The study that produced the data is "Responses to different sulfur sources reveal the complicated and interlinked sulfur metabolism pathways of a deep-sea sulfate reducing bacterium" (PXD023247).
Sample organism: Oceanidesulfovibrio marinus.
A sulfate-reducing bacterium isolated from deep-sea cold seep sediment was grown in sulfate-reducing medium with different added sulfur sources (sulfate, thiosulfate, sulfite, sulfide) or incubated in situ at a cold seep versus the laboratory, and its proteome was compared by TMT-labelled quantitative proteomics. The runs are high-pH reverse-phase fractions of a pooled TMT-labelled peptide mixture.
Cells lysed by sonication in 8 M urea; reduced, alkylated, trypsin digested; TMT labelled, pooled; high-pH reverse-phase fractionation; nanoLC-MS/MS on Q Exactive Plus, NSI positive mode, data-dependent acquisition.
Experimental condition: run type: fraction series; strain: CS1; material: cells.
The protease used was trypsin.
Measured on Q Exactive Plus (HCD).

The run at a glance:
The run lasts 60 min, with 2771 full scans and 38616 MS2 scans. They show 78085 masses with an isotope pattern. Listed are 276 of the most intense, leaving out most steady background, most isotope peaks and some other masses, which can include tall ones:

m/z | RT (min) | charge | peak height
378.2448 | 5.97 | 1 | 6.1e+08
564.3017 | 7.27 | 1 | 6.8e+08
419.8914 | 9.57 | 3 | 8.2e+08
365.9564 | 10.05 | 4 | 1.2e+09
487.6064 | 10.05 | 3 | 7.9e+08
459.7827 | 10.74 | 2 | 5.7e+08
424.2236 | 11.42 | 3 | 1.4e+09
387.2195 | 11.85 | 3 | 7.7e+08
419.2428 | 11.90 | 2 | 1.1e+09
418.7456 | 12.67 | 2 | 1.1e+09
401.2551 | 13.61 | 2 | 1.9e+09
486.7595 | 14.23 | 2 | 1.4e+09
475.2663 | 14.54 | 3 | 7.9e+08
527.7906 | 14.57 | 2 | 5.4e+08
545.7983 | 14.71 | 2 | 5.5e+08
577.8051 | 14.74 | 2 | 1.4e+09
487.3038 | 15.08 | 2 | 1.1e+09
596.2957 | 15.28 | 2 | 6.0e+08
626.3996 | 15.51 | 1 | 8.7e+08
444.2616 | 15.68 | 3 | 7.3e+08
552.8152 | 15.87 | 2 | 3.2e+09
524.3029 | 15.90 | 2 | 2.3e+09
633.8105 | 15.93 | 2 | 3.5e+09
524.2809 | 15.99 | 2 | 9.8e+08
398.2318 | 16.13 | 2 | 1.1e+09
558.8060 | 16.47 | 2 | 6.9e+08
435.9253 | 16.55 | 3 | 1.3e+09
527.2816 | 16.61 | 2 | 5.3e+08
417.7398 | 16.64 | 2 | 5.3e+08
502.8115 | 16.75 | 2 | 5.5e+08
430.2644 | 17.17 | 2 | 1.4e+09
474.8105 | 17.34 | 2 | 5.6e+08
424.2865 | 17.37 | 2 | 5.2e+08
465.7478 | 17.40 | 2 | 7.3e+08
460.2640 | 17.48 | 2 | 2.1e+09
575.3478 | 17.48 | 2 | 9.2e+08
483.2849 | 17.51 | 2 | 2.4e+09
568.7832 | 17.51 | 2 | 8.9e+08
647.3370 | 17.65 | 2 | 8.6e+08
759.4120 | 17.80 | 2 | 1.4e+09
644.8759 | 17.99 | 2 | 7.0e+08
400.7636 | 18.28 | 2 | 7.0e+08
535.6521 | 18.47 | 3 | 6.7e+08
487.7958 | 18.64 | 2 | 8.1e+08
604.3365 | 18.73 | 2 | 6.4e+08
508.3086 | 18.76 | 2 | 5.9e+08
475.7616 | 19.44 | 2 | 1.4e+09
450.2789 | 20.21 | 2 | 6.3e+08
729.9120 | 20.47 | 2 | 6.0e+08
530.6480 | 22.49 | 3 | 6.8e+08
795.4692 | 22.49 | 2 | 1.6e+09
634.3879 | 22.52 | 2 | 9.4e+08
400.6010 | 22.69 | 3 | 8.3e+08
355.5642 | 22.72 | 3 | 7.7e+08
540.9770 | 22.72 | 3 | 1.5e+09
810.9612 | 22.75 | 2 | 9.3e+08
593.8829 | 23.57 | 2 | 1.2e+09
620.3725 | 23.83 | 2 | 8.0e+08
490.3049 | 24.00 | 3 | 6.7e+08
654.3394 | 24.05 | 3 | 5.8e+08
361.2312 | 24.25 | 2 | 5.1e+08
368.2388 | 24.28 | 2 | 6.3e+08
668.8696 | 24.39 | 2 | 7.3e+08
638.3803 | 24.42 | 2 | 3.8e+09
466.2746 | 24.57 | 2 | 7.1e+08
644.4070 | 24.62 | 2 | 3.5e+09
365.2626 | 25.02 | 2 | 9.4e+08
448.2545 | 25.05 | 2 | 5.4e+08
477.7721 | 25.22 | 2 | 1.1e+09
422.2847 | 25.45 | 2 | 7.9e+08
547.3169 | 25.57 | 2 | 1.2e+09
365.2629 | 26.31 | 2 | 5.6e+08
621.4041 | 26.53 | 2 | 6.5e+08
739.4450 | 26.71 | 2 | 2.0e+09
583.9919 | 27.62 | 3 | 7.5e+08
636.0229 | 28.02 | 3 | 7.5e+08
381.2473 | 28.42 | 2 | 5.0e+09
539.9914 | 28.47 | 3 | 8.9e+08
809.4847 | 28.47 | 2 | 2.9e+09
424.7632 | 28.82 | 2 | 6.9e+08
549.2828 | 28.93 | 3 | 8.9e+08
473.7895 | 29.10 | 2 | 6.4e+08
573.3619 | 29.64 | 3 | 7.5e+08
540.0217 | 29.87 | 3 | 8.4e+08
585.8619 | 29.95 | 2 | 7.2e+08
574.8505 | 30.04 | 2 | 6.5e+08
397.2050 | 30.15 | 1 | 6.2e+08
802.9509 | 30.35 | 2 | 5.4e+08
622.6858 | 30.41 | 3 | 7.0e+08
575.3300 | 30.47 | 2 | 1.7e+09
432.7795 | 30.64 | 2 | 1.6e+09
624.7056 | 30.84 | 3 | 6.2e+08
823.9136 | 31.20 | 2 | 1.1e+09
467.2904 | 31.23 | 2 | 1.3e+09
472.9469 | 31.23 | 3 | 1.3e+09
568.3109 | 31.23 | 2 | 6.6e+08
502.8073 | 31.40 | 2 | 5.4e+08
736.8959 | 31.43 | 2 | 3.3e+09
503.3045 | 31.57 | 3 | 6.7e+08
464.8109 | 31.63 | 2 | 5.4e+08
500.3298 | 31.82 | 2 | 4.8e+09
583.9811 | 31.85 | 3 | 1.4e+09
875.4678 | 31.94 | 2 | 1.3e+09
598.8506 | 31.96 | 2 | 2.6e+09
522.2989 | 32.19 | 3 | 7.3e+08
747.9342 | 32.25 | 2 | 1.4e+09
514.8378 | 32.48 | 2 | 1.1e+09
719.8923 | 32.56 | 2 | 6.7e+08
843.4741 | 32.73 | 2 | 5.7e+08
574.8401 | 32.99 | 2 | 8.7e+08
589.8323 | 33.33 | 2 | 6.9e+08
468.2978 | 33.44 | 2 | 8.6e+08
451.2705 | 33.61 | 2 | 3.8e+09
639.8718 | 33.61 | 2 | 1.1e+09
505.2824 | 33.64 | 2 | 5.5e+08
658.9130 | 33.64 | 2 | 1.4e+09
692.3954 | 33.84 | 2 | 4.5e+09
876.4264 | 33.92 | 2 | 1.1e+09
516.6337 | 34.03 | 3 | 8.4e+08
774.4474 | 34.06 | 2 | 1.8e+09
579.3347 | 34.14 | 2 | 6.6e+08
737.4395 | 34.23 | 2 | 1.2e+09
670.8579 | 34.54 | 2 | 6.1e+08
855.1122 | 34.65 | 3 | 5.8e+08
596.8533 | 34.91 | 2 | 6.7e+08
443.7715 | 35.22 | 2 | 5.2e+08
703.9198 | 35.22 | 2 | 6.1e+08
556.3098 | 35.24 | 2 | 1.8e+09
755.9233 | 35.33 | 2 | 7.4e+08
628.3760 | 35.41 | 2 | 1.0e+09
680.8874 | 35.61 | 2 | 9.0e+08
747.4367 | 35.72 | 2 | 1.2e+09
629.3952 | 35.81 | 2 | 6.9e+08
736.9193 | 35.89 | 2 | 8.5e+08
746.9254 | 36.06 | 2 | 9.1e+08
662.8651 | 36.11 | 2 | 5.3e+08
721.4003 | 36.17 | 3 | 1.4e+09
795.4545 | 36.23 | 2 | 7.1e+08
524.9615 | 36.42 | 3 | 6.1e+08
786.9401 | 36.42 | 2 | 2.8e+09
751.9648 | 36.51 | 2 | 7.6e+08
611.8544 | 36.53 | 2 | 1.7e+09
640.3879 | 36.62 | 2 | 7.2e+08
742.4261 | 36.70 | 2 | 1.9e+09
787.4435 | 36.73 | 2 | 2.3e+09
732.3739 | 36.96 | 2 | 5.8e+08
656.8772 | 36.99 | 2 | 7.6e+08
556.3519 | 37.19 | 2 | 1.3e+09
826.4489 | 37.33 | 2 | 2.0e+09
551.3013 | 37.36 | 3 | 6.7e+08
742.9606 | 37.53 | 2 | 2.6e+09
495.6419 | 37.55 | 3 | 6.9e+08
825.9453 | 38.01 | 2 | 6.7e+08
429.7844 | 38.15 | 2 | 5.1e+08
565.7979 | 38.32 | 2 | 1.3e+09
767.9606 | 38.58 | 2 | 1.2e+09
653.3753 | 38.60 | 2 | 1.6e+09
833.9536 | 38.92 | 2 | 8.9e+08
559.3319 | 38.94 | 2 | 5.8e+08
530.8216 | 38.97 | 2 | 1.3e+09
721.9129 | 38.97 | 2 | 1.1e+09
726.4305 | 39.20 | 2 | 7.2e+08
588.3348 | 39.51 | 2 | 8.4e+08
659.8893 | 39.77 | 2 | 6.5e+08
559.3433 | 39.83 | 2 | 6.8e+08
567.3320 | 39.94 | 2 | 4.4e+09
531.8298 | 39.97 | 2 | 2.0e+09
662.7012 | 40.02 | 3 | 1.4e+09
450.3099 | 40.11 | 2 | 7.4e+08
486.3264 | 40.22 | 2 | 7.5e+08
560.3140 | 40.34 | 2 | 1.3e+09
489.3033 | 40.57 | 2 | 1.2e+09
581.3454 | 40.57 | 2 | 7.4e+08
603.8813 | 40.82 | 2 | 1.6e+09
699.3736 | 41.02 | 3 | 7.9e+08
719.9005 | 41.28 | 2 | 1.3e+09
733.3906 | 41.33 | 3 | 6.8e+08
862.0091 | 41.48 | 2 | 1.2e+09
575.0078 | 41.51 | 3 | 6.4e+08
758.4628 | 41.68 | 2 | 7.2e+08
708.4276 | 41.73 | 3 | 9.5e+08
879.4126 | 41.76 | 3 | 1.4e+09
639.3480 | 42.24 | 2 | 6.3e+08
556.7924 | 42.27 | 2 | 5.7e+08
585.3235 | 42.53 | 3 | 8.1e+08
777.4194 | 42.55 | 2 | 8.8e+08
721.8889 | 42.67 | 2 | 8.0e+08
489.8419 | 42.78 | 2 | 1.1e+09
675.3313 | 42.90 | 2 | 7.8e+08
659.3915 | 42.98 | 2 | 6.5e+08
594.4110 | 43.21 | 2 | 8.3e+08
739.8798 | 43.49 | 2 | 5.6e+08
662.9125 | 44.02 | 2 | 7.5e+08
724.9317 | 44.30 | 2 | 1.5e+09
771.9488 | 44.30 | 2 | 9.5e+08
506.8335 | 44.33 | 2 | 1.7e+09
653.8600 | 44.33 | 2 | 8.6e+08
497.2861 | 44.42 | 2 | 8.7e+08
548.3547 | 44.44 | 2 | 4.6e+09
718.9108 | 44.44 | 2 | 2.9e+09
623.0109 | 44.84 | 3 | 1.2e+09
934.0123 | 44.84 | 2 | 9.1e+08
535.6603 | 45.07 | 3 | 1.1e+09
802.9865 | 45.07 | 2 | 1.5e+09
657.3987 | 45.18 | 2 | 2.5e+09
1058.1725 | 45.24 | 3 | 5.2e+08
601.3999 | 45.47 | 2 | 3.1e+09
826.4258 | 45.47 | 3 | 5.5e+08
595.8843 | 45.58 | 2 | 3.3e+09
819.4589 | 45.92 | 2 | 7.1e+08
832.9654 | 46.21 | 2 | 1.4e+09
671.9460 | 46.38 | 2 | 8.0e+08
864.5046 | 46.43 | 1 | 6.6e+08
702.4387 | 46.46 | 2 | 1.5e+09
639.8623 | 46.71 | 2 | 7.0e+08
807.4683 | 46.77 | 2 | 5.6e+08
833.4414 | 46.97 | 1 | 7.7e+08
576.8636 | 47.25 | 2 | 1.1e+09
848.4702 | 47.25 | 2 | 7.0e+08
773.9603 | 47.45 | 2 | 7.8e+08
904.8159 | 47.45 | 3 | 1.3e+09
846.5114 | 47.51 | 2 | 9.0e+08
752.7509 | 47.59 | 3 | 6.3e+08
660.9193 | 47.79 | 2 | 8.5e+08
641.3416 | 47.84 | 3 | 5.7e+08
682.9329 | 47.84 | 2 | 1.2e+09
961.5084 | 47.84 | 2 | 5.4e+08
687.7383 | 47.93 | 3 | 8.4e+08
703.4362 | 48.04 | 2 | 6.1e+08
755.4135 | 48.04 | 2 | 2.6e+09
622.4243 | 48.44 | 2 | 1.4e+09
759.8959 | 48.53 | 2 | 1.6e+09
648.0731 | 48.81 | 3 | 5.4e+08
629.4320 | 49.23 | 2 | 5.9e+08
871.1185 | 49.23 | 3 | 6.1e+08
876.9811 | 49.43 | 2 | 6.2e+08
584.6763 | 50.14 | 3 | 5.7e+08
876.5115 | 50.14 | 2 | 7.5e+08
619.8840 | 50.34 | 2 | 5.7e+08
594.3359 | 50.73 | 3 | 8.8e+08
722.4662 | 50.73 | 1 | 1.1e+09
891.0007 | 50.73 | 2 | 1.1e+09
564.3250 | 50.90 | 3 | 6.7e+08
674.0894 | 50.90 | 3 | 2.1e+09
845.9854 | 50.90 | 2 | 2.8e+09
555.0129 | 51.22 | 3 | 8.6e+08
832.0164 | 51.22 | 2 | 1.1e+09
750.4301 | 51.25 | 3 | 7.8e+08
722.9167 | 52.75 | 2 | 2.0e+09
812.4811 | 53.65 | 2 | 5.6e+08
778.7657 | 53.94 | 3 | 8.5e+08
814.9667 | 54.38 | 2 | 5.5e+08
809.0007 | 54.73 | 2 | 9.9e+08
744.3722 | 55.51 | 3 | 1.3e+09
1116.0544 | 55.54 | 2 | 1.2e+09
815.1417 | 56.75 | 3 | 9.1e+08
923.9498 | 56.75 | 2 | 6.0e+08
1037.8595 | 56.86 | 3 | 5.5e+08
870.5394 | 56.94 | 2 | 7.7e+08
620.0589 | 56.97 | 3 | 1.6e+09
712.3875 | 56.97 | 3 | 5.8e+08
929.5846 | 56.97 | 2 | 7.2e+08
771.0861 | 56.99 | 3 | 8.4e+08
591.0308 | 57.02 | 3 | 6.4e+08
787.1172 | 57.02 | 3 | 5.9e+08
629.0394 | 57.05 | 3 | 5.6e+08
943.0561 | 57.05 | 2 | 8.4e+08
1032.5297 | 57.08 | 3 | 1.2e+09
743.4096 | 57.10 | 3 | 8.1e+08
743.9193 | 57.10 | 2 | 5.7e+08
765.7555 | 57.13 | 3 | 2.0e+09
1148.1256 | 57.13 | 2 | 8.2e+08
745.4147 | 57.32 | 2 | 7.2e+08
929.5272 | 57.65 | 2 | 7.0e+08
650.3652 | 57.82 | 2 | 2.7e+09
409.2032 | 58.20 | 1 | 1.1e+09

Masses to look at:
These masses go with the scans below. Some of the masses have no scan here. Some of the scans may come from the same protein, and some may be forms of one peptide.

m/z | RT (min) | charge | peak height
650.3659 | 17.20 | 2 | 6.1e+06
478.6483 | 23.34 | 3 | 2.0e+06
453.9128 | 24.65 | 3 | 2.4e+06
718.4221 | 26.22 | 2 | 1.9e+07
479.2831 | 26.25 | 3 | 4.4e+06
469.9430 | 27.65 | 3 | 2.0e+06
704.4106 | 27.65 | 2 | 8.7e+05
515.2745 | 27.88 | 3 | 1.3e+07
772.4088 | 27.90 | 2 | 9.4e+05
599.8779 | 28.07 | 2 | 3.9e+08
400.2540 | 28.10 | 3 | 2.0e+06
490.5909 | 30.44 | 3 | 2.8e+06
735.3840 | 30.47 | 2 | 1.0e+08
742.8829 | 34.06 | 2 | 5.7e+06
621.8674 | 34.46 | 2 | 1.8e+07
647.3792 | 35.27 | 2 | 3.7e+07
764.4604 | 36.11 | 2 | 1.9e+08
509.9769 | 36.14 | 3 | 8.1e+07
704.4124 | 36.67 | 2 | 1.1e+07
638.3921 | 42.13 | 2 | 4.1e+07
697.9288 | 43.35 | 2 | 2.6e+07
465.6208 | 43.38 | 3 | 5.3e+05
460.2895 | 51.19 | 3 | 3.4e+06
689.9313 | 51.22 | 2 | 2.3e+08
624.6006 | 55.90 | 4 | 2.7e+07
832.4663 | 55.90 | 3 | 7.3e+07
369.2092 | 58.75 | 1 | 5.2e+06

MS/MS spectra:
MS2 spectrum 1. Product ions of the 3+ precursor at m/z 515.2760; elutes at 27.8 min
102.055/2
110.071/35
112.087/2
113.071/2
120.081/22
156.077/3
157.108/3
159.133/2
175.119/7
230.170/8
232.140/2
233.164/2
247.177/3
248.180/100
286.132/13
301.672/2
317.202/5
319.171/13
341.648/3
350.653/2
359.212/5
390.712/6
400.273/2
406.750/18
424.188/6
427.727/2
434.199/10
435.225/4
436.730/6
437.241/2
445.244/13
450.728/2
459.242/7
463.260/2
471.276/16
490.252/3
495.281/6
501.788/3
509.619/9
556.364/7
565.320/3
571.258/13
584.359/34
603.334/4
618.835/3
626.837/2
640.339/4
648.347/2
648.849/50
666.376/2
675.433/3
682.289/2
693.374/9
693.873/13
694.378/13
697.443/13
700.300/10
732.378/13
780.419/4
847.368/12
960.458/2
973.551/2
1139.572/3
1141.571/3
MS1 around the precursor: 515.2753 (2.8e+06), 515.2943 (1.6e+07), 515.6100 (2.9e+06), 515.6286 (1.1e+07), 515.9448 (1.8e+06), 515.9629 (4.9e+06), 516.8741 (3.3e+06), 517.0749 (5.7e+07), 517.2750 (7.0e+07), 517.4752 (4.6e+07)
Proposed sequence: (+229.16)-SPGIIFEHDSGR
Est. probability: 0.99
From: DNA-directed RNA polymerase subunit beta (rpoB, A0ABX6NLD5)
Annotation:
175.119  y1
232.140  y2
319.171  y3
434.199  y4
571.258  y5
286.132  y5²⁺
700.300  y6
350.653  y6²⁺
847.368  y7
424.188  y7²⁺
960.458  y8
317.202  b1
471.276  b3
584.359  b4
697.443  b5
973.551  b7
157.108  y1-H2O
682.289  y6-H2O
341.648  y6-H2O²⁺
556.364  a4
102.055  Imm-E
110.071  Imm-H
112.087  Imm-R-NH3
120.081  Imm-F
230.170  intact tag

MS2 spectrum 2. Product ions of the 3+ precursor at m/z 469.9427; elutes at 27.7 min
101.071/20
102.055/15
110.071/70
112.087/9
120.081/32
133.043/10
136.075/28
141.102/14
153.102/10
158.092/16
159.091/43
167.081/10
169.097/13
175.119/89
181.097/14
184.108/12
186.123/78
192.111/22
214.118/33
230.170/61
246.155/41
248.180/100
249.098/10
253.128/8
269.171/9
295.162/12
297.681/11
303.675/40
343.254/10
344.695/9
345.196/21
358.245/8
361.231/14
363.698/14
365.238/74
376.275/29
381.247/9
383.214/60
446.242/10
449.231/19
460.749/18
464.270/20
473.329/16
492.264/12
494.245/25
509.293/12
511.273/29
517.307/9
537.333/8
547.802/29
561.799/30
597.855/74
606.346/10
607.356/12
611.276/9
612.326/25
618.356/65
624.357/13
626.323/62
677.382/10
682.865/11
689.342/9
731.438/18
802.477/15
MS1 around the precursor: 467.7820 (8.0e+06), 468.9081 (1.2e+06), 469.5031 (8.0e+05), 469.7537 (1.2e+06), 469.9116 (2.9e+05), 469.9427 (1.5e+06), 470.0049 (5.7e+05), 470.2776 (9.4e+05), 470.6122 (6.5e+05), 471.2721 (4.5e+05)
Proposed sequence: (+229.16)-NVYAITQTLR
Est. probability: 0.98
From: DNA-directed RNA polymerase subunit beta (rpoB, A0ABX6NLD5)
Annotation:
175.119  y1
517.307  y4
618.356  y5
731.438  y6
802.477  y7
606.346  b3
677.382  b4
158.092  y1-NH3
186.123  y3-H2O²⁺
464.270  prec-NH3³⁺
101.071  Imm-Q
112.087  Imm-R-NH3
136.075  Imm-Y
230.170  intact tag

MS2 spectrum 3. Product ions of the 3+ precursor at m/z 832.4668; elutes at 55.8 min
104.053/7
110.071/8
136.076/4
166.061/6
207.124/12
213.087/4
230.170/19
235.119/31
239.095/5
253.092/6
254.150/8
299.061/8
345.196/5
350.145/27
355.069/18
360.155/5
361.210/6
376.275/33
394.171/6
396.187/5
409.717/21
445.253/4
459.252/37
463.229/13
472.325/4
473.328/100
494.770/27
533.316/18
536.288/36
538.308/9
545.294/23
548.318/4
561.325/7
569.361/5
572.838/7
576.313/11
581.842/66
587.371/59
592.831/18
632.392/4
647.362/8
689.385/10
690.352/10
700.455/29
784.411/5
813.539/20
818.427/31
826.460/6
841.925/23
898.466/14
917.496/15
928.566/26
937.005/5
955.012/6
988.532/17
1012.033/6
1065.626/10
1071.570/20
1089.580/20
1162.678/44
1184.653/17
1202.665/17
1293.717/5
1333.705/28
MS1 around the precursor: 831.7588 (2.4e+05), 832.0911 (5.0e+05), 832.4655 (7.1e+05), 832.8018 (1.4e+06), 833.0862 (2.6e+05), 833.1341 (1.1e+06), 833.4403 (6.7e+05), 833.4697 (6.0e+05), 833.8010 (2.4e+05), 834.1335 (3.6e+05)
Proposed sequence: (+229.16)-MSLQEVATLMPHDLINPK(+229.16)
Est. probability: 0.99
From: DNA-directed RNA polymerase subunit beta (rpoB, A0ABX6NLD5)
Annotation:
376.275  y1
473.328  y2
587.371  y3
700.455  y4
813.539  y5
928.566  y6
1065.626  y7
533.316  y7²⁺
1162.678  y8
581.842  y8²⁺
1293.717  y9
647.362  y9²⁺
361.210  b1
561.325  b3
689.385  b4
818.427  b5
917.496  b6
988.532  b7
1089.580  b8
1202.665  b9
1333.705  b10
784.411  b12²⁺
841.925  b13²⁺
898.466  b14²⁺
955.012  b15²⁺
1012.033  b16²⁺
569.361  y3-H2O
572.838  y8-H2O²⁺
1071.570  b8-H2O
1184.653  b9-H2O
826.460  prec-H2O³⁺
207.124  int PH-CO
235.119  int PH
253.092  int HD
350.145  int PHD
463.229  int PHDL
576.313  int PHDLI
690.352  int PHDLIN
104.053  Imm-M
110.071  Imm-H
230.170  intact tag

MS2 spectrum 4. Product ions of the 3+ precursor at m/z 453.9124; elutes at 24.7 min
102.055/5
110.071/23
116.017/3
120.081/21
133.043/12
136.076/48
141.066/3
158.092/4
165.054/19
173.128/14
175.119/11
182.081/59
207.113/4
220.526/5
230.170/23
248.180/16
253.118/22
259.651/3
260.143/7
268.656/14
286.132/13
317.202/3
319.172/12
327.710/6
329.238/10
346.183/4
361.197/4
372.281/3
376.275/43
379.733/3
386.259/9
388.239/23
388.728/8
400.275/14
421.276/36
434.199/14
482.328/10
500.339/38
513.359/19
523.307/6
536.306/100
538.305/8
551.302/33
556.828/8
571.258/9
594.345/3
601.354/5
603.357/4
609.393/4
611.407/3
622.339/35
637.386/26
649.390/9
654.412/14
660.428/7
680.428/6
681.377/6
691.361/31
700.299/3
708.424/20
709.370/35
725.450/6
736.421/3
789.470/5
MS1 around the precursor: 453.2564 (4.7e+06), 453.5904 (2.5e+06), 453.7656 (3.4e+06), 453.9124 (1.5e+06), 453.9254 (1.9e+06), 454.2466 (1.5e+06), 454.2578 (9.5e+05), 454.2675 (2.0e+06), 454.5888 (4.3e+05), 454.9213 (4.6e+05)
Relative to scan 1, this peptide measures about 184.09 Da lighter. Shared peaks include that scan's y1, y3, y4, y5, y5²⁺ and y6. Shifted by that mass: scan 1's b4 to 400.275 (b2 here), b5 to 513.359 (b3 here), b7 to 789.470 (b5 here).
Proposed sequence: (+229.16)-GIIFEHDSGR
Est. probability: 0.90
From: DNA-directed RNA polymerase subunit beta (rpoB, A0ABX6NLD5)
Annotation:
175.119  y1
319.172  y3
434.199  y4
571.258  y5
286.132  y5²⁺
700.299  y6
400.275  b2
513.359  b3
660.428  b4
789.470  b5
158.092  y1-NH3
372.281  a2
102.055  Imm-E
110.071  Imm-H
120.081  Imm-F
230.170  intact tag

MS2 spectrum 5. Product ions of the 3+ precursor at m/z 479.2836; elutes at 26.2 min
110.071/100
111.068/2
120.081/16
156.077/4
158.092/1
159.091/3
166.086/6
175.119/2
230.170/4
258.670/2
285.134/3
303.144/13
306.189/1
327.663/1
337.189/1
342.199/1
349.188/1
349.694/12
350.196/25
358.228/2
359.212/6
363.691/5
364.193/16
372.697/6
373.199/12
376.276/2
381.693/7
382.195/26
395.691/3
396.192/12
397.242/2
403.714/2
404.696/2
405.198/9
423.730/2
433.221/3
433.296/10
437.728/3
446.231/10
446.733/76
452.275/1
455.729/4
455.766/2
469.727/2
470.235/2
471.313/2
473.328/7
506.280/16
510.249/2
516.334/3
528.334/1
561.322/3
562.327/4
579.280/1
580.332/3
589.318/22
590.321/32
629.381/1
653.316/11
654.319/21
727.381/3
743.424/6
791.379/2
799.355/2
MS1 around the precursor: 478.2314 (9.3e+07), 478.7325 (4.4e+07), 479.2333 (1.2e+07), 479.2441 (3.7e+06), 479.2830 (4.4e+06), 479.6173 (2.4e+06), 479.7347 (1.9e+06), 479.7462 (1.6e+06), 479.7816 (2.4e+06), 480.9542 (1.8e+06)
Proposed sequence: (+229.16)-QLGTNLM(+15.99)GK(+229.16)
Est. probability: 0.90
From: DNA-directed RNA polymerase subunit beta (rpoB, A0ABX6NLD5)
Annotation:
376.276  y1
433.296  y2
580.332  y3
358.228  b1
471.313  b2
528.334  b3
629.381  b4
743.424  b5
516.334  y3-CH4SO
230.170  intact tag

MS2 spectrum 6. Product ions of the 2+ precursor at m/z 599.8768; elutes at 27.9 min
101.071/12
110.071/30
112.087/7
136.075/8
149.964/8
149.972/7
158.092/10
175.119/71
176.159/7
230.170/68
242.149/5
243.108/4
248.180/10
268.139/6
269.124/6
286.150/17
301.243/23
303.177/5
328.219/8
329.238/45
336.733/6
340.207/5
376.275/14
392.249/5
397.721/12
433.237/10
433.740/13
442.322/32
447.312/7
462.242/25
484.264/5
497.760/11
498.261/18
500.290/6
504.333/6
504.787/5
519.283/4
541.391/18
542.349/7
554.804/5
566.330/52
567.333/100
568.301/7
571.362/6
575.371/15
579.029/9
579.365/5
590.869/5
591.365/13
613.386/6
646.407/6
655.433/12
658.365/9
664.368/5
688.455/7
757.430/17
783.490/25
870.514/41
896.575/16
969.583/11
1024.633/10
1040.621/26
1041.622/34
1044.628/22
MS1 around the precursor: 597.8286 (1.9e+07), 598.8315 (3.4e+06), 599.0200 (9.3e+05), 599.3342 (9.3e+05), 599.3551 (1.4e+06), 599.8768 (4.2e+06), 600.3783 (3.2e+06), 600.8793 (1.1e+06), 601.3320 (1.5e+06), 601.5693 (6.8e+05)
Proposed sequence: (+229.16)-VIVNQLQR
Est. probability: 0.99
From: DNA-directed RNA polymerase subunit beta (rpoB, A0ABX6NLD5)
Annotation:
175.119  y1
303.177  y2
658.365  y5
757.430  y6
870.514  y7
329.238  b1
442.322  b2
541.391  b3
655.433  b4
783.490  b5
896.575  b6
1024.633  b7
158.092  y1-NH3
286.150  y2-NH3
301.243  a1
590.869  prec-H2O²⁺
591.365  prec-NH3²⁺
101.071  Imm-Q
112.087  Imm-R-NH3
230.170  intact tag

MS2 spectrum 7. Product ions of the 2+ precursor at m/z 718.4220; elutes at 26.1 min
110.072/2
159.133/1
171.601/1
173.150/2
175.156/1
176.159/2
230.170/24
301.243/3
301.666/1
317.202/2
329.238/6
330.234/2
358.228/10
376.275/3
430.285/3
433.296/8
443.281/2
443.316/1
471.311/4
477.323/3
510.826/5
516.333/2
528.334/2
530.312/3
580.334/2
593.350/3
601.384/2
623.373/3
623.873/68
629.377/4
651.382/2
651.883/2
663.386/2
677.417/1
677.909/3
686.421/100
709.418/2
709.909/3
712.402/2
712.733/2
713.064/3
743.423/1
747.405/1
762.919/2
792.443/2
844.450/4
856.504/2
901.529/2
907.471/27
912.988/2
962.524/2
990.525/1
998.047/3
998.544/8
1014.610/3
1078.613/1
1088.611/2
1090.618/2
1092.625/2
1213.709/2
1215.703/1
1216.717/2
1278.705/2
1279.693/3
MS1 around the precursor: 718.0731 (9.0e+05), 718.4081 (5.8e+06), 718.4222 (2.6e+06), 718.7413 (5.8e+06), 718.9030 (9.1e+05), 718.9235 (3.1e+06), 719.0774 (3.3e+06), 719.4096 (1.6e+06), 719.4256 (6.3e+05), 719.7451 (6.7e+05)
Same neutral mass as scan 5, in a different charge state and at about the same time. Recurring here: scan 5's b1, b2, b3, b4, b5, y1, y2 and y3.
Proposed sequence: (+229.16)-QLGTNLM(+15.99)GK(+229.16)
Est. probability: 0.90
From: DNA-directed RNA polymerase subunit beta (rpoB, A0ABX6NLD5)
Annotation:
376.275  y1
433.296  y2
580.334  y3
1078.613  y8
358.228  b1
471.311  b2
528.334  b3
629.377  b4
743.423  b5
856.504  b6
516.333  y3-CH4SO
901.529  y7-CH4SO
1014.610  y8-CH4SO
330.234  a1
443.316  a2
601.384  a4
686.421  prec-CH4SO²⁺
709.418  prec-H2O²⁺
709.909  prec-NH3²⁺
230.170  intact tag

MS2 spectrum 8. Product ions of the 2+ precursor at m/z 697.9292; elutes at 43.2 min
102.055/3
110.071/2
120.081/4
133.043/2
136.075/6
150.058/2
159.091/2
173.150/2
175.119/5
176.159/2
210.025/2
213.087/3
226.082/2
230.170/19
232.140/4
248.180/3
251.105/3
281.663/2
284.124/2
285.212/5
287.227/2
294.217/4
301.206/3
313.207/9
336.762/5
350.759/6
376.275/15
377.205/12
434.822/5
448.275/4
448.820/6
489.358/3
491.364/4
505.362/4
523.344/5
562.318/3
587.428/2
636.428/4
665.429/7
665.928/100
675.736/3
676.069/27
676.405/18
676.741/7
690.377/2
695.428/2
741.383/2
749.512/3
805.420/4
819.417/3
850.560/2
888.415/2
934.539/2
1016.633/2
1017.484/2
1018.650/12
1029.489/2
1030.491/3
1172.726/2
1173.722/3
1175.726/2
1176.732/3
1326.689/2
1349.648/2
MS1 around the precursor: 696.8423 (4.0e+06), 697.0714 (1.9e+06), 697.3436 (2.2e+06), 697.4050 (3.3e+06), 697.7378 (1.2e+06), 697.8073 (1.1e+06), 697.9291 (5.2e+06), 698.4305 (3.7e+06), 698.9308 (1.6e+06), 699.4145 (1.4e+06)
Proposed sequence: (+229.16)-M(+15.99)PATILFK(+229.16)
Est. probability: 0.90
From: DNA-directed RNA polymerase subunit beta (rpoB, A0ABX6NLD5)
Annotation:
376.275  y1
523.344  y2
636.428  y3
749.512  y4
850.560  y5
1018.650  y7
377.205  b1
695.428  b5-CH4SO
665.928  prec-CH4SO²⁺
120.081  Imm-F
230.170  intact tag

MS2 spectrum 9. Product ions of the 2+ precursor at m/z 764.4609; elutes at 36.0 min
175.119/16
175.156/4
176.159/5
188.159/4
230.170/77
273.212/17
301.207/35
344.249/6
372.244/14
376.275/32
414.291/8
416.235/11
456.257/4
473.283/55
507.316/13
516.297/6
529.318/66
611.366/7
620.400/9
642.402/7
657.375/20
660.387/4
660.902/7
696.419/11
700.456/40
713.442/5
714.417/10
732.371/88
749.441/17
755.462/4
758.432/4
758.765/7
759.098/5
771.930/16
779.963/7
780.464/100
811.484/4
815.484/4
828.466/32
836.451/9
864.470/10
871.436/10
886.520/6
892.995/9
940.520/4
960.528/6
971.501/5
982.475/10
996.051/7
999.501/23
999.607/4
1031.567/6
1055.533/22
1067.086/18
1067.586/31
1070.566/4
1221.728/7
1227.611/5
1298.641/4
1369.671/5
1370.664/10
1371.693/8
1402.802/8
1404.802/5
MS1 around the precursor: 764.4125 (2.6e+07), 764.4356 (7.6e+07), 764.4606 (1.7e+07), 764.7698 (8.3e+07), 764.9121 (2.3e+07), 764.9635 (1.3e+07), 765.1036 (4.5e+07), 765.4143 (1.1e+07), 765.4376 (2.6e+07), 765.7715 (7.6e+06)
Proposed sequence: (+229.16)-GEILADGPGIK(+229.16)
Est. probability: 0.99
From: DNA-directed RNA polymerase subunit beta (rpoB, A0ABX6NLD5)
Annotation:
376.275  y1
700.456  y5
815.484  y6
886.520  y7
999.607  y8
416.235  b2
529.318  b3
642.402  b4
713.442  b5
828.466  b6
755.462  prec-H2O²⁺
230.170  intact tag
Apparently also in the isolation window: (+229.16)-AAGSTDPAAVK(+229.16)DEIMK(+229.16), 3+, precursor 764.44. Ions: b2 372.244, y2 507.316, b4 516.297, y3 620.400, b6 732.371, y4 749.441, y5 864.470, b9 971.501, b10 1070.566, y6 1221.728

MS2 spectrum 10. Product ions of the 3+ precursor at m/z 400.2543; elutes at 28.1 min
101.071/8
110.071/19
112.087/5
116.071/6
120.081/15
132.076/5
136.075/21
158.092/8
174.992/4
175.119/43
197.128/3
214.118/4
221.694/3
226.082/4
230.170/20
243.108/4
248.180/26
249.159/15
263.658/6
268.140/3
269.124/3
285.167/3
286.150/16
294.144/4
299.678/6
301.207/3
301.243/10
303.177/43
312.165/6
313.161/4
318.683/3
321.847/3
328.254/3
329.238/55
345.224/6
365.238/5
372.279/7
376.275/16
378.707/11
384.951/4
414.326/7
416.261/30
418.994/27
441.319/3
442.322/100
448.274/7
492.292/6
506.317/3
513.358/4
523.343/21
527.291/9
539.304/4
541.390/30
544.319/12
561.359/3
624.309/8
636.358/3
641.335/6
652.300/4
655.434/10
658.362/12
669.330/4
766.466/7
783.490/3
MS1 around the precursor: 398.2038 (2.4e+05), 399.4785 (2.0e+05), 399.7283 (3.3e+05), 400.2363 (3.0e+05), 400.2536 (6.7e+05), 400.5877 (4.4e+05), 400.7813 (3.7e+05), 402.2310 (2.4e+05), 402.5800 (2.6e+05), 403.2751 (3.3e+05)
The same neutral mass as scan 6, in a different charge state and at about the same time. The peaks in common include scan 6's b1, b2, b3, b4, b5, y1, y2 and y5.
Proposed sequence: (+229.16)-VIVNQLQR
Est. probability: 0.99
From: DNA-directed RNA polymerase subunit beta (rpoB, A0ABX6NLD5)
Annotation:
175.119  y1
303.177  y2
416.261  y3
544.319  y4
658.362  y5
329.238  b1
442.322  b2
541.390  b3
655.434  b4
783.490  b5
158.092  y1-NH3
285.167  y2-H2O
286.150  y2-NH3
527.291  y4-NH3
641.335  y5-NH3
766.466  b5-NH3
301.243  a1
414.326  a2
214.118  int VN
243.108  int NQ
101.071  Imm-Q
112.087  Imm-R-NH3
230.170  intact tag

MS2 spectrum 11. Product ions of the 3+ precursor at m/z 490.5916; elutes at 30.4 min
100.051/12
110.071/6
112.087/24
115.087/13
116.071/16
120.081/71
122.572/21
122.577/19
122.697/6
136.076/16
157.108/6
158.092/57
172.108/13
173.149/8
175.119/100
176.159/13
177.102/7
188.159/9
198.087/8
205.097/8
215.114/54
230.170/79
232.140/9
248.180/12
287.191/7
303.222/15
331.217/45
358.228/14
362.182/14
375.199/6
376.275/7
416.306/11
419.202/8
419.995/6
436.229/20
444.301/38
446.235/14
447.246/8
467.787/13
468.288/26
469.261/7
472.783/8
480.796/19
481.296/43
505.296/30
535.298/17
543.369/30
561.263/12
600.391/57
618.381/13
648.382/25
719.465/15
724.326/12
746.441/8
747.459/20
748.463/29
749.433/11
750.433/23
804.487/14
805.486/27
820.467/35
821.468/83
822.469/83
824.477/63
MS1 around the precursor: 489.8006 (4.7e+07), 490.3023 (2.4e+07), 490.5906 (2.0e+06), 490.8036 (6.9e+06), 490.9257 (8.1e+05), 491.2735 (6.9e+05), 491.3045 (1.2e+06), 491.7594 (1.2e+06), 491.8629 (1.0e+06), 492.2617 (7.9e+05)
Proposed sequence: (+229.16)-QFLQYDAAER
Est. probability: 0.99
From: DNA-directed RNA polymerase subunit beta (rpoB, A0ABX6NLD5)
Annotation:
175.119  y1
375.199  y3
446.235  y4
561.263  y5
724.326  y6
358.228  b1
505.296  b2
618.381  b3
746.441  b4
157.108  y1-H2O
158.092  y1-NH3
112.087  Imm-R-NH3
120.081  Imm-F
136.076  Imm-Y
230.170  intact tag
Apparently also in the isolation window: (+229.16)-TIVGFGR, 2+, precursor 489.80. Ions: y2 232.140, y4 436.229, b2 444.301, y5 535.298, b3 543.369, b4 600.391, y6 648.382, b5 747.459, b6 804.487

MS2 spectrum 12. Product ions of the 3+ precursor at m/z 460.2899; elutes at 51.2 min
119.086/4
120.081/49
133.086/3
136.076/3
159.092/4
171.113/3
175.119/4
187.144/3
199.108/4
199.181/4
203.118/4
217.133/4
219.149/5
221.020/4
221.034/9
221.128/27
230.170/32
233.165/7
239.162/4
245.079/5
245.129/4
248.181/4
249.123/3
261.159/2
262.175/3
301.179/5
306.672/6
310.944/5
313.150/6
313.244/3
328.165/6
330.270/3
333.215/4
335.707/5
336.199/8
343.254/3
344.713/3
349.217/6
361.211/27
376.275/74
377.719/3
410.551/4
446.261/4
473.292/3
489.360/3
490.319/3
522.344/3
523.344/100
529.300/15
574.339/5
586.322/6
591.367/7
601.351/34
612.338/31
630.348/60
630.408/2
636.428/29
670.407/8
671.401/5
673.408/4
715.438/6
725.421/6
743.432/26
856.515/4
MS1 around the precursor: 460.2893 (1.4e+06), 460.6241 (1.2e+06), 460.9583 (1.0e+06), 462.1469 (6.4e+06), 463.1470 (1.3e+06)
Against scan 8, the neutral mass is about 16.00 Da lighter. Shared peaks include scan 8's y1, y2 and y3. Shifted by that mass: scan 8's b1 to 361.211.
Proposed sequence: (+229.16)-MPATILFK(+229.16)
Est. probability: 0.99
From: DNA-directed RNA polymerase subunit beta (rpoB, A0ABX6NLD5)
Annotation:
376.275  y1
523.344  y2
262.175  y2²⁺
636.428  y3
361.211  b1
529.300  b3
630.348  b4
743.432  b5
856.515  b6
612.338  b4-H2O
725.421  b5-H2O
333.215  a1
715.438  a5
233.165  int LF-CO
261.159  int LF
120.081  Imm-F
230.170  intact tag

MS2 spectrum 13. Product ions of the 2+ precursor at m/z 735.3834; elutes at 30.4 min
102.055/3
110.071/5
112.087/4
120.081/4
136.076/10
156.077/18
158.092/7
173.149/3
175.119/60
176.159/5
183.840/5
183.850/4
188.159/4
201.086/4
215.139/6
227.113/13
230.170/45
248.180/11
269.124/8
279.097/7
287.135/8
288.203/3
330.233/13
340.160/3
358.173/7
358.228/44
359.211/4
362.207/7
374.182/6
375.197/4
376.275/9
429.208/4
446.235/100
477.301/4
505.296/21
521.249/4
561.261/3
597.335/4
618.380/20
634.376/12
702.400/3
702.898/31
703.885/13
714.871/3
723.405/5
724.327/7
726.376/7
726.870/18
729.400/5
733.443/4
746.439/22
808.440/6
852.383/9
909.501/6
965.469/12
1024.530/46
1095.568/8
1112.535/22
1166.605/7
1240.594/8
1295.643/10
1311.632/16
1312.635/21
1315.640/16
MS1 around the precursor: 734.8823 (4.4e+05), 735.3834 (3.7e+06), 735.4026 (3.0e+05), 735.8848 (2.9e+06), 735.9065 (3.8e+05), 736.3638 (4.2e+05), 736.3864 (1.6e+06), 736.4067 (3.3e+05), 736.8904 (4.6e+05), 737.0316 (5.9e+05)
The same neutral mass as scan 11, at another charge and at about the same time. Shared peaks include that scan's b2, b3, b4, y1, y3, y4, y5 and y6.
Proposed sequence: (+229.16)-QFLQYDAAER
Est. probability: 0.99
From: DNA-directed RNA polymerase subunit beta (rpoB, A0ABX6NLD5)
Annotation:
175.119  y1
375.197  y3
446.235  y4
561.261  y5
724.327  y6
852.383  y7
965.469  y8
1112.535  y9
358.228  b1
505.296  b2
618.380  b3
746.439  b4
909.501  b5
1024.530  b6
1095.568  b7
1166.605  b8
1295.643  b9
158.092  y1-NH3
287.135  y2-NH3
358.173  y3-NH3
429.208  y4-NH3
330.233  a1
477.301  a2
726.376  prec-H2O²⁺
726.870  prec-NH3²⁺
201.086  int AE
279.097  int YD
102.055  Imm-E
112.087  Imm-R-NH3
120.081  Imm-F
136.076  Imm-Y
230.170  intact tag

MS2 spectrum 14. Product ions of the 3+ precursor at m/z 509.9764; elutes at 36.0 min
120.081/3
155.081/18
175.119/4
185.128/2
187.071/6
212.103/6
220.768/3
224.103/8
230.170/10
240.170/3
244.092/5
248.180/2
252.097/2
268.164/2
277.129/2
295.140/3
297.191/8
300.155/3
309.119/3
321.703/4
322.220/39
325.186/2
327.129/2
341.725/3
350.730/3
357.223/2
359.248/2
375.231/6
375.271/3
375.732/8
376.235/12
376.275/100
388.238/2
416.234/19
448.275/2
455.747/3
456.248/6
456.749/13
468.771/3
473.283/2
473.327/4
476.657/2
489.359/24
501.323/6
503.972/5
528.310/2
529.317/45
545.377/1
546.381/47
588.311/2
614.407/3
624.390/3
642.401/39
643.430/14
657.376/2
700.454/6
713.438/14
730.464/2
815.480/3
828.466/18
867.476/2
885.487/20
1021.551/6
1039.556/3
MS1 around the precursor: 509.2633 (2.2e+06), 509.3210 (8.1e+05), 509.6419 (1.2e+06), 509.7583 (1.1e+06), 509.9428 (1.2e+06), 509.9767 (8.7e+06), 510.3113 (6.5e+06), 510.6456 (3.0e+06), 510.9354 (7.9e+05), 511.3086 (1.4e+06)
Same neutral mass as scan 9, in a different charge state and at about the same time. Recurring here: that scan's b2, b3, b4, b5, b6, y1, y5 and y6.
Proposed sequence: (+229.16)-GEILADGPGIK(+229.16)
Est. probability: 0.99
From: DNA-directed RNA polymerase subunit beta (rpoB, A0ABX6NLD5)
Annotation:
376.275  y1
489.359  y2
546.381  y3
643.430  y4
322.220  y4²⁺
700.454  y5
350.730  y5²⁺
815.480  y6
416.234  b2
529.317  b3
642.401  b4
713.438  b5
828.466  b6
885.487  b7
1039.556  b9
359.248  y1-NH3
624.390  b4-H2O
867.476  b7-H2O
1021.551  b9-H2O
388.238  a2
501.323  a3
614.407  a4
503.972  prec-H2O³⁺
155.081  int GP
185.128  int LA
187.071  int AD
212.103  int GPG
244.092  int ADG
268.164  int PGI
300.155  int LAD
325.186  int GPGI
327.129  int DGPG
230.170  intact tag

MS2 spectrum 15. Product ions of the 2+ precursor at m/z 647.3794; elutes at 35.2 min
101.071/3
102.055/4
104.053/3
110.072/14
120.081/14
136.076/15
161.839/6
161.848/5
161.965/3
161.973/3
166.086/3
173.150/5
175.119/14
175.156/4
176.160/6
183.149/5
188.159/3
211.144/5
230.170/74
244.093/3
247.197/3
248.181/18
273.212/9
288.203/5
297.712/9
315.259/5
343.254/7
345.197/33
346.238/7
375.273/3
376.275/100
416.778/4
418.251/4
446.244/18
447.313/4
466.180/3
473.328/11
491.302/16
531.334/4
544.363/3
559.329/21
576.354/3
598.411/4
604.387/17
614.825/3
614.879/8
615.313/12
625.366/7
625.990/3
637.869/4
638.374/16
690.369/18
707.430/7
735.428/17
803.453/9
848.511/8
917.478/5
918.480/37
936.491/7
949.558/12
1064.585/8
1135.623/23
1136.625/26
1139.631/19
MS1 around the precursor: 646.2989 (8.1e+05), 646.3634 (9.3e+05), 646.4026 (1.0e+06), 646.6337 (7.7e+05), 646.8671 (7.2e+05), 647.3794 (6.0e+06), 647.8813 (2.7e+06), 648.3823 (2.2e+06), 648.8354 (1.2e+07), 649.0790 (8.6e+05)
Proposed sequence: (+229.16)-DTLMLDK(+229.16)
Est. probability: 0.99
From: DNA-directed RNA polymerase subunit beta (rpoB, A0ABX6NLD5)
Annotation:
376.275  y1
491.302  y2
604.387  y3
735.428  y4
848.511  y5
949.558  y6
345.197  b1
446.244  b2
559.329  b3
690.369  b4
803.453  b5
918.480  b6
418.251  a2
531.334  a3
638.374  prec-H2O²⁺
104.053  Imm-M
230.170  intact tag

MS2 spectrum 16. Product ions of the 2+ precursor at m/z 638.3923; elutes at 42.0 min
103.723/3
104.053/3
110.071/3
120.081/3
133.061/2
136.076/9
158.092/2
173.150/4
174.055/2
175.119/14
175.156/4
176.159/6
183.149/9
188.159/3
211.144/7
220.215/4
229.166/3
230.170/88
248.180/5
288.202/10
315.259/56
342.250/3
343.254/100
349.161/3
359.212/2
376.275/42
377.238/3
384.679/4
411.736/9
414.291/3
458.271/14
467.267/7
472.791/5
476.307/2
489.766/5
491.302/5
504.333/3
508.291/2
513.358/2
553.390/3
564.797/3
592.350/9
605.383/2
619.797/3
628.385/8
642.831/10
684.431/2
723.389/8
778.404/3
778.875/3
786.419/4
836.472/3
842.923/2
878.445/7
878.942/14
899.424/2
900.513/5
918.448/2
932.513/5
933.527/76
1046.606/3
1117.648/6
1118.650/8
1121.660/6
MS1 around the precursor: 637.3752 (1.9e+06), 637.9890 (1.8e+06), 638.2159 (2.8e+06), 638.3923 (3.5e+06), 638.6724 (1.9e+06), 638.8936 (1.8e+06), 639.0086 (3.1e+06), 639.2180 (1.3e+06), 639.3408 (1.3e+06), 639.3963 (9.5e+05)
Proposed sequence: (+229.16)-IPLMTDK(+229.16)
Est. probability: 0.99
From: DNA-directed RNA polymerase subunit beta (rpoB, A0ABX6NLD5)
Annotation:
376.275  y1
491.302  y2
592.350  y3
723.389  y4
836.472  y5
933.527  y6
467.267  y6²⁺
343.254  b1
553.390  b3
684.431  b4
900.513  b6
315.259  a1
183.149  int PL-CO
211.144  int PL
104.053  Imm-M
230.170  intact tag

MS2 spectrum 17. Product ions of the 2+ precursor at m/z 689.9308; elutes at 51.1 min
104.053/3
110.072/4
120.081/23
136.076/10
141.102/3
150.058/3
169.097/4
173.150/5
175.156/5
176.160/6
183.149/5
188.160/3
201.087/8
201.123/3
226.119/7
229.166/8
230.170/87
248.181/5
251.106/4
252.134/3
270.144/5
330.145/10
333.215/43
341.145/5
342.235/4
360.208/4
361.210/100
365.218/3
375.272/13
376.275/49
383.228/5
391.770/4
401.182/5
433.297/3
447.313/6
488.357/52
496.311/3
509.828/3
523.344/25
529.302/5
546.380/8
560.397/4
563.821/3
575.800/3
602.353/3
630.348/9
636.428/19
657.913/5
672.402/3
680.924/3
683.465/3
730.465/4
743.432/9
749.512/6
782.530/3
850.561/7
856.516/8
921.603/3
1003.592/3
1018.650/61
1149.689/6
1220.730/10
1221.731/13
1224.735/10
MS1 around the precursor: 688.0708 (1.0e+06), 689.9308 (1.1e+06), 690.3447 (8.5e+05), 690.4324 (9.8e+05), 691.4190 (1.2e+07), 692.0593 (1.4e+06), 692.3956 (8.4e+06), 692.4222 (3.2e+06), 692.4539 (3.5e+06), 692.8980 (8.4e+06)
Same neutral mass as scan 12, at another charge and at about the same time. The peaks in common include scan 12's b1, b3, b4, b5, b6, y1, y2 and y3.
Proposed sequence: (+229.16)-MPATILFK(+229.16)
Est. probability: 0.99
From: DNA-directed RNA polymerase subunit beta (rpoB, A0ABX6NLD5)
Annotation:
376.275  y1
523.344  y2
636.428  y3
749.512  y4
850.561  y5
921.603  y6
1018.650  y7
509.828  y7²⁺
361.210  b1
529.302  b3
630.348  b4
743.432  b5
856.516  b6
1003.592  b7
333.215  a1
602.353  a4
680.924  prec-H2O²⁺
141.102  int PA-CO
169.097  int PA
252.134  int PAT-H2O
270.144  int PAT
383.228  int PATI
496.311  int PATIL
104.053  Imm-M
120.081  Imm-F
230.170  intact tag

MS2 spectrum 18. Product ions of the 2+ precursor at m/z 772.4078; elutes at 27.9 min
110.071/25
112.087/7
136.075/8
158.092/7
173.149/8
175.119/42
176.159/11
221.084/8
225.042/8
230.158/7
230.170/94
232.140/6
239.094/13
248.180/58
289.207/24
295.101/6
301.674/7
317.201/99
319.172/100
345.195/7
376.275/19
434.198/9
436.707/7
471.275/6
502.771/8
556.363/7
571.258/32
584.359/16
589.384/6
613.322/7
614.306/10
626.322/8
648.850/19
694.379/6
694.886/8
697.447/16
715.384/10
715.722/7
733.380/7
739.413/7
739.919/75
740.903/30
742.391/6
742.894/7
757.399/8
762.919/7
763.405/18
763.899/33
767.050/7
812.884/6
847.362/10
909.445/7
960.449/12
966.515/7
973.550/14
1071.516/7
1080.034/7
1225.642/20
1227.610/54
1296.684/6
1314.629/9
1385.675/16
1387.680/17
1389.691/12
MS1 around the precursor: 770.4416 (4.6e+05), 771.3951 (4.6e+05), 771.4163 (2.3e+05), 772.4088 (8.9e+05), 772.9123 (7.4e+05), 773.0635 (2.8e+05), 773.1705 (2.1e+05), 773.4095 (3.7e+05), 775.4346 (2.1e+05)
The same neutral mass as scan 1, in a different charge state and at about the same time. Recurring here: scan 1's b7, y1, y2, y3, y4, y5, y7 and y8.
Proposed sequence: (+229.16)-SPGIIFEHDSGR
Est. probability: 0.99
From: DNA-directed RNA polymerase subunit beta (rpoB, A0ABX6NLD5)
Annotation:
175.119  y1
232.140  y2
319.172  y3
434.198  y4
571.258  y5
847.362  y7
960.449  y8
1227.610  y11
614.306  y11²⁺
317.201  b1
471.275  b3
584.359  b4
697.447  b5
973.550  b7
1225.642  b9
613.322  b9²⁺
158.092  y1-NH3
289.207  a1
556.363  a4
763.405  prec-H2O²⁺
110.071  Imm-H
112.087  Imm-R-NH3
230.170  intact tag
763.899  prec-H2O²⁺ iso1

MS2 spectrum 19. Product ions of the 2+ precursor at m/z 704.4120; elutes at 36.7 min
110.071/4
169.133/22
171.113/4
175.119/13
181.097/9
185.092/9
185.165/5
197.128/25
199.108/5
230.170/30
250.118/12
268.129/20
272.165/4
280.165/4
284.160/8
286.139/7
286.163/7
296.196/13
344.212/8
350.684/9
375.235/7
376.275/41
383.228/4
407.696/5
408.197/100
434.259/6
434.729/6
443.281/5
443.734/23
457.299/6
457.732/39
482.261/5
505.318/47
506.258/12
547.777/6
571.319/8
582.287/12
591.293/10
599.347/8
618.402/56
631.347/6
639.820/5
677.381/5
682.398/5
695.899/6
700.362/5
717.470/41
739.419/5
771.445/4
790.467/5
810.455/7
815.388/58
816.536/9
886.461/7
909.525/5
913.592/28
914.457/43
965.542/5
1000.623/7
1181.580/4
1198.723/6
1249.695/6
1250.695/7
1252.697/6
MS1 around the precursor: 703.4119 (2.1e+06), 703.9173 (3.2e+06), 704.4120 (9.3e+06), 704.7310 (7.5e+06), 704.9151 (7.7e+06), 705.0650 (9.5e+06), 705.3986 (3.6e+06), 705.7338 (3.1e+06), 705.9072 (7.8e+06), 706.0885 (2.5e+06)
Proposed sequence: (+229.16)-NVYAITQTLR
Est. probability: 0.90
From: DNA-directed RNA polymerase subunit beta (rpoB, A0ABX6NLD5)
Annotation:
175.119  y1
965.542  y8
344.212  b1
443.281  b2
677.381  b4
790.467  b5
695.899  prec-NH3²⁺
230.170  intact tag
Apparently also in the isolation window: (+229.16)-GFHEDVPTSPVVIEK(+229.16), 3+, precursor 704.73. Ions: y1 376.275, b2 434.259, y2 505.318, b3 571.319, y3 618.402, b4 700.362, y4 717.470, b5 815.388, y5 816.536, y6 913.592, b6 914.457, y7 1000.623, y9 1198.723

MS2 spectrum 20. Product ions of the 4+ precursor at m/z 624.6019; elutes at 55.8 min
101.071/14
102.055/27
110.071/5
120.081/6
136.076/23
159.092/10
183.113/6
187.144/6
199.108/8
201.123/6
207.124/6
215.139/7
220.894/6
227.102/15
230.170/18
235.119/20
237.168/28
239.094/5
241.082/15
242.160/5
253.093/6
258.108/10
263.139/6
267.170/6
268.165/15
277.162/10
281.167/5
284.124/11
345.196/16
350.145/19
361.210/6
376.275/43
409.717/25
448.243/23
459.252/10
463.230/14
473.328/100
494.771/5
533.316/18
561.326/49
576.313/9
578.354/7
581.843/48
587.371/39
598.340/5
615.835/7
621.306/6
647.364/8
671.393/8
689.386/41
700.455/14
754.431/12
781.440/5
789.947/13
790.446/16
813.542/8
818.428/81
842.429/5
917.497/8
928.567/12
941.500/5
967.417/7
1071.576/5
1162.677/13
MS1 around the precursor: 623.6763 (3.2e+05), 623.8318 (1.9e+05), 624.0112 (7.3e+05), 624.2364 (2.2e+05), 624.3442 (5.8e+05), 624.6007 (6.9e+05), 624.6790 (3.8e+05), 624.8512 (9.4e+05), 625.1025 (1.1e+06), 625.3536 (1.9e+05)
Same neutral mass as scan 3, at another charge and at about the same time. Shared peaks include that scan's y3, y4, y5, y6, y7²⁺, y8, y8²⁺ and y9²⁺.
Proposed sequence: (+229.16)-MSLQEVATLMPHDLINPK(+229.16)
Est. probability: 0.99
From: DNA-directed RNA polymerase subunit beta (rpoB, A0ABX6NLD5)
Annotation:
376.275  y1
473.328  y2
237.168  y2²⁺
587.371  y3
700.455  y4
813.542  y5
928.567  y6
533.316  y7²⁺
1162.677  y8
581.843  y8²⁺
647.364  y9²⁺
754.431  y11²⁺
789.947  y12²⁺
361.210  b1
448.243  b2
561.326  b3
689.386  b4
818.428  b5
917.497  b6
781.440  y12-NH3²⁺
1071.576  b8-H2O
183.113  int SL-H2O
187.144  int TL-CO
201.123  int SL
207.124  int PH-CO
215.139  int TL
235.119  int PH
253.093  int HD
258.108  int QE
350.145  int PHD
463.230  int PHDL
576.313  int PHDLI
101.071  Imm-Q
102.055  Imm-E
110.071  Imm-H
230.170  intact tag
790.446  y12²⁺ iso1

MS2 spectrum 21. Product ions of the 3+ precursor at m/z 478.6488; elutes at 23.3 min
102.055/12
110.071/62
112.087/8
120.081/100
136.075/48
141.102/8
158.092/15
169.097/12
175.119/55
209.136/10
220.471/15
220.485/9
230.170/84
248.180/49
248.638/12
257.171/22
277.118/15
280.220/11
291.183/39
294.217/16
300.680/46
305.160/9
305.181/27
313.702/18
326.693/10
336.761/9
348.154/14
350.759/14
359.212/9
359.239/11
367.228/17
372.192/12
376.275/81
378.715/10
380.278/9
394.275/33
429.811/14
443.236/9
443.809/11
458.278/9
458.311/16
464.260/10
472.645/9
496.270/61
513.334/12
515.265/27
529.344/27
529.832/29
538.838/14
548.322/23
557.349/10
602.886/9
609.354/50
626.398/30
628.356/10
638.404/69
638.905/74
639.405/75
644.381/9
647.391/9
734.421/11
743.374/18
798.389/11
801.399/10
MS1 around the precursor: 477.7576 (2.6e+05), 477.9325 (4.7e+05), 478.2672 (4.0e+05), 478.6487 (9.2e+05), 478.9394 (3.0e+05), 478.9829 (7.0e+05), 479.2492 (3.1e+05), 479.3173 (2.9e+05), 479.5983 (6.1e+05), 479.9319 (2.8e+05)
Proposed sequence: (+229.16)-K(+229.16)LSVGDK(+229.16)
Est. probability: 0.90
From: DNA-directed RNA polymerase subunit beta (rpoB, A0ABX6NLD5)
Annotation:
376.275  y1
548.322  y3
647.391  y4
734.421  y5
294.217  b1²⁺
350.759  b2²⁺
394.275  b3²⁺
443.809  b4²⁺
529.832  b6²⁺
472.645  prec-H2O³⁺
230.170  intact tag

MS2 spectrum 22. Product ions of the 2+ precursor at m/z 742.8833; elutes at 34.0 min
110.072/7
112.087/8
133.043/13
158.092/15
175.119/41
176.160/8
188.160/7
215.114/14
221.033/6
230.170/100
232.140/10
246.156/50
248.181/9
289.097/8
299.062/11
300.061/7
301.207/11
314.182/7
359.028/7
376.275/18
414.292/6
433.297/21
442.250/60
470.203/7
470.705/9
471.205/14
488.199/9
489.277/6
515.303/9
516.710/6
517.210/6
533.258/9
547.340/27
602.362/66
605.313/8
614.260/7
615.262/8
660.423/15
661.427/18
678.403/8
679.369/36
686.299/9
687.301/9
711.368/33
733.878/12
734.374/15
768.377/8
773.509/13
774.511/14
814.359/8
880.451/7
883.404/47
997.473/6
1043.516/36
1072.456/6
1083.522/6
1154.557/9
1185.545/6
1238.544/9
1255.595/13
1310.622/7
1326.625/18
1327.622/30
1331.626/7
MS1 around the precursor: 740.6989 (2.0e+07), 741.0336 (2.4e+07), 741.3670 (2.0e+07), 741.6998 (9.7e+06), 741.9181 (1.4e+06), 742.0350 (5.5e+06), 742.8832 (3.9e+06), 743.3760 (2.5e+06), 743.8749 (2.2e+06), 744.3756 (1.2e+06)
Proposed sequence: (+229.16)-PDYYDLSAVGR
Est. probability: 0.99
From: DNA-directed RNA polymerase subunit beta (rpoB, A0ABX6NLD5)
Annotation:
175.119  y1
232.140  y2
489.277  y5
602.362  y6
880.451  y8
1043.516  y9
442.250  b2
605.313  b3
768.377  b4
883.404  b5
1083.522  b7
1154.557  b8
158.092  y1-NH3
215.114  y2-NH3
314.182  y3-NH3
733.878  prec-H2O²⁺
734.374  prec-NH3²⁺
112.087  Imm-R-NH3
230.170  intact tag

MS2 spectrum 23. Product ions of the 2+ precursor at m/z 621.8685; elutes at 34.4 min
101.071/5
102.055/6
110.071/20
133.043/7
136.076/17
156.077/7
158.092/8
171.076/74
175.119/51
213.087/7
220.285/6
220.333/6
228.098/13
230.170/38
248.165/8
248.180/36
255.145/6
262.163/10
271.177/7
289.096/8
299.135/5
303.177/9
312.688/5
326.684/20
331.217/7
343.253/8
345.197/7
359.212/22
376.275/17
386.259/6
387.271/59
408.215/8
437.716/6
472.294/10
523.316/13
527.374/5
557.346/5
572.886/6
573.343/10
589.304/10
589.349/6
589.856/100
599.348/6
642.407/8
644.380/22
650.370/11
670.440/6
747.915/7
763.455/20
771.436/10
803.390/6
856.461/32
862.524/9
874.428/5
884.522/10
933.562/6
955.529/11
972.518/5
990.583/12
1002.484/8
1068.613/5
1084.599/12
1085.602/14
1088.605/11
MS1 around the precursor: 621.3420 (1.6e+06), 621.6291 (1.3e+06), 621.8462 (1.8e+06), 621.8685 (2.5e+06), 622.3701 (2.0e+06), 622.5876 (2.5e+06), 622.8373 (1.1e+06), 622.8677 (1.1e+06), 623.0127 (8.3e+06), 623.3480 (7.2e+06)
Proposed sequence: (+229.16)-ELTAPDVLR
Est. probability: 0.99
From: DNA-directed RNA polymerase subunit beta (rpoB, A0ABX6NLD5)
Annotation:
175.119  y1
387.271  y3
599.348  y5
771.436  y7
884.522  y8
359.212  b1
472.294  b2
573.343  b3
644.380  b4
856.461  b6
955.529  b7
1068.613  b8
158.092  y1-NH3
271.177  y2-NH3
331.217  a1
102.055  Imm-E
230.170  intact tag

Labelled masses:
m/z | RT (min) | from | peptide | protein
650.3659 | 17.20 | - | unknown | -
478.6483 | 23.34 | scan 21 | (+229.16)-K(+229.16)LSVGDK(+229.16) | rpoB
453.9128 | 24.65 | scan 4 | (+229.16)-GIIFEHDSGR | rpoB
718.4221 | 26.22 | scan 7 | (+229.16)-QLGTNLM(+15.99)GK(+229.16) | rpoB
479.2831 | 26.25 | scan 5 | (+229.16)-QLGTNLM(+15.99)GK(+229.16) | rpoB
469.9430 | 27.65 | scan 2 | (+229.16)-NVYAITQTLR | rpoB
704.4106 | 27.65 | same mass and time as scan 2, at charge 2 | (+229.16)-NVYAITQTLR | rpoB
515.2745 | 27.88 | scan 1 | (+229.16)-SPGIIFEHDSGR | rpoB
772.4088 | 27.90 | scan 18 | (+229.16)-SPGIIFEHDSGR | rpoB
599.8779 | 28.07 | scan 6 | (+229.16)-VIVNQLQR | rpoB
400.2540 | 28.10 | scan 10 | (+229.16)-VIVNQLQR | rpoB
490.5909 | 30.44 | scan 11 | (+229.16)-QFLQYDAAER | rpoB
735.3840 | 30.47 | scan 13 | (+229.16)-QFLQYDAAER | rpoB
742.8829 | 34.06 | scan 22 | (+229.16)-PDYYDLSAVGR | rpoB
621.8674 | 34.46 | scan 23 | (+229.16)-ELTAPDVLR | rpoB
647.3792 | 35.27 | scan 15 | (+229.16)-DTLMLDK(+229.16) | rpoB
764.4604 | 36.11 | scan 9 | (+229.16)-GEILADGPGIK(+229.16) | rpoB
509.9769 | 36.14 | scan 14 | (+229.16)-GEILADGPGIK(+229.16) | rpoB
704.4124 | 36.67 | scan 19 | (+229.16)-NVYAITQTLR | rpoB
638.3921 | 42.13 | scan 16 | (+229.16)-IPLMTDK(+229.16) | rpoB
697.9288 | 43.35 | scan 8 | (+229.16)-M(+15.99)PATILFK(+229.16) | rpoB
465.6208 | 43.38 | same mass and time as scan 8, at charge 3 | (+229.16)-M(+15.99)PATILFK(+229.16) | rpoB
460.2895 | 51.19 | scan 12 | (+229.16)-MPATILFK(+229.16) | rpoB
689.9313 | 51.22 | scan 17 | (+229.16)-MPATILFK(+229.16) | rpoB
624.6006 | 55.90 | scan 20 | (+229.16)-MSLQEVATLMPHDLINPK(+229.16) | rpoB
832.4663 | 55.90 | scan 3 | (+229.16)-MSLQEVATLMPHDLINPK(+229.16) | rpoB
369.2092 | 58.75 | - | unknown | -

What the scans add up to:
- Scans 1, 2, 3, 4, 5, 6, 7, 8, 9, 10, 11, 12, 13, 14, 15, 16, 17, 18, 19, 20, 21, 22 and 23: 14 peptides of DNA-directed RNA polymerase subunit beta (rpoB, A0ABX6NLD5). These scans cover residues 30-39, 125-131, 142-161, 202-209, 348-354, 391-401, 478-495, 780-790, 963-972, 983-991, 1078-1084 and 1153-1161 of its 1367 residues.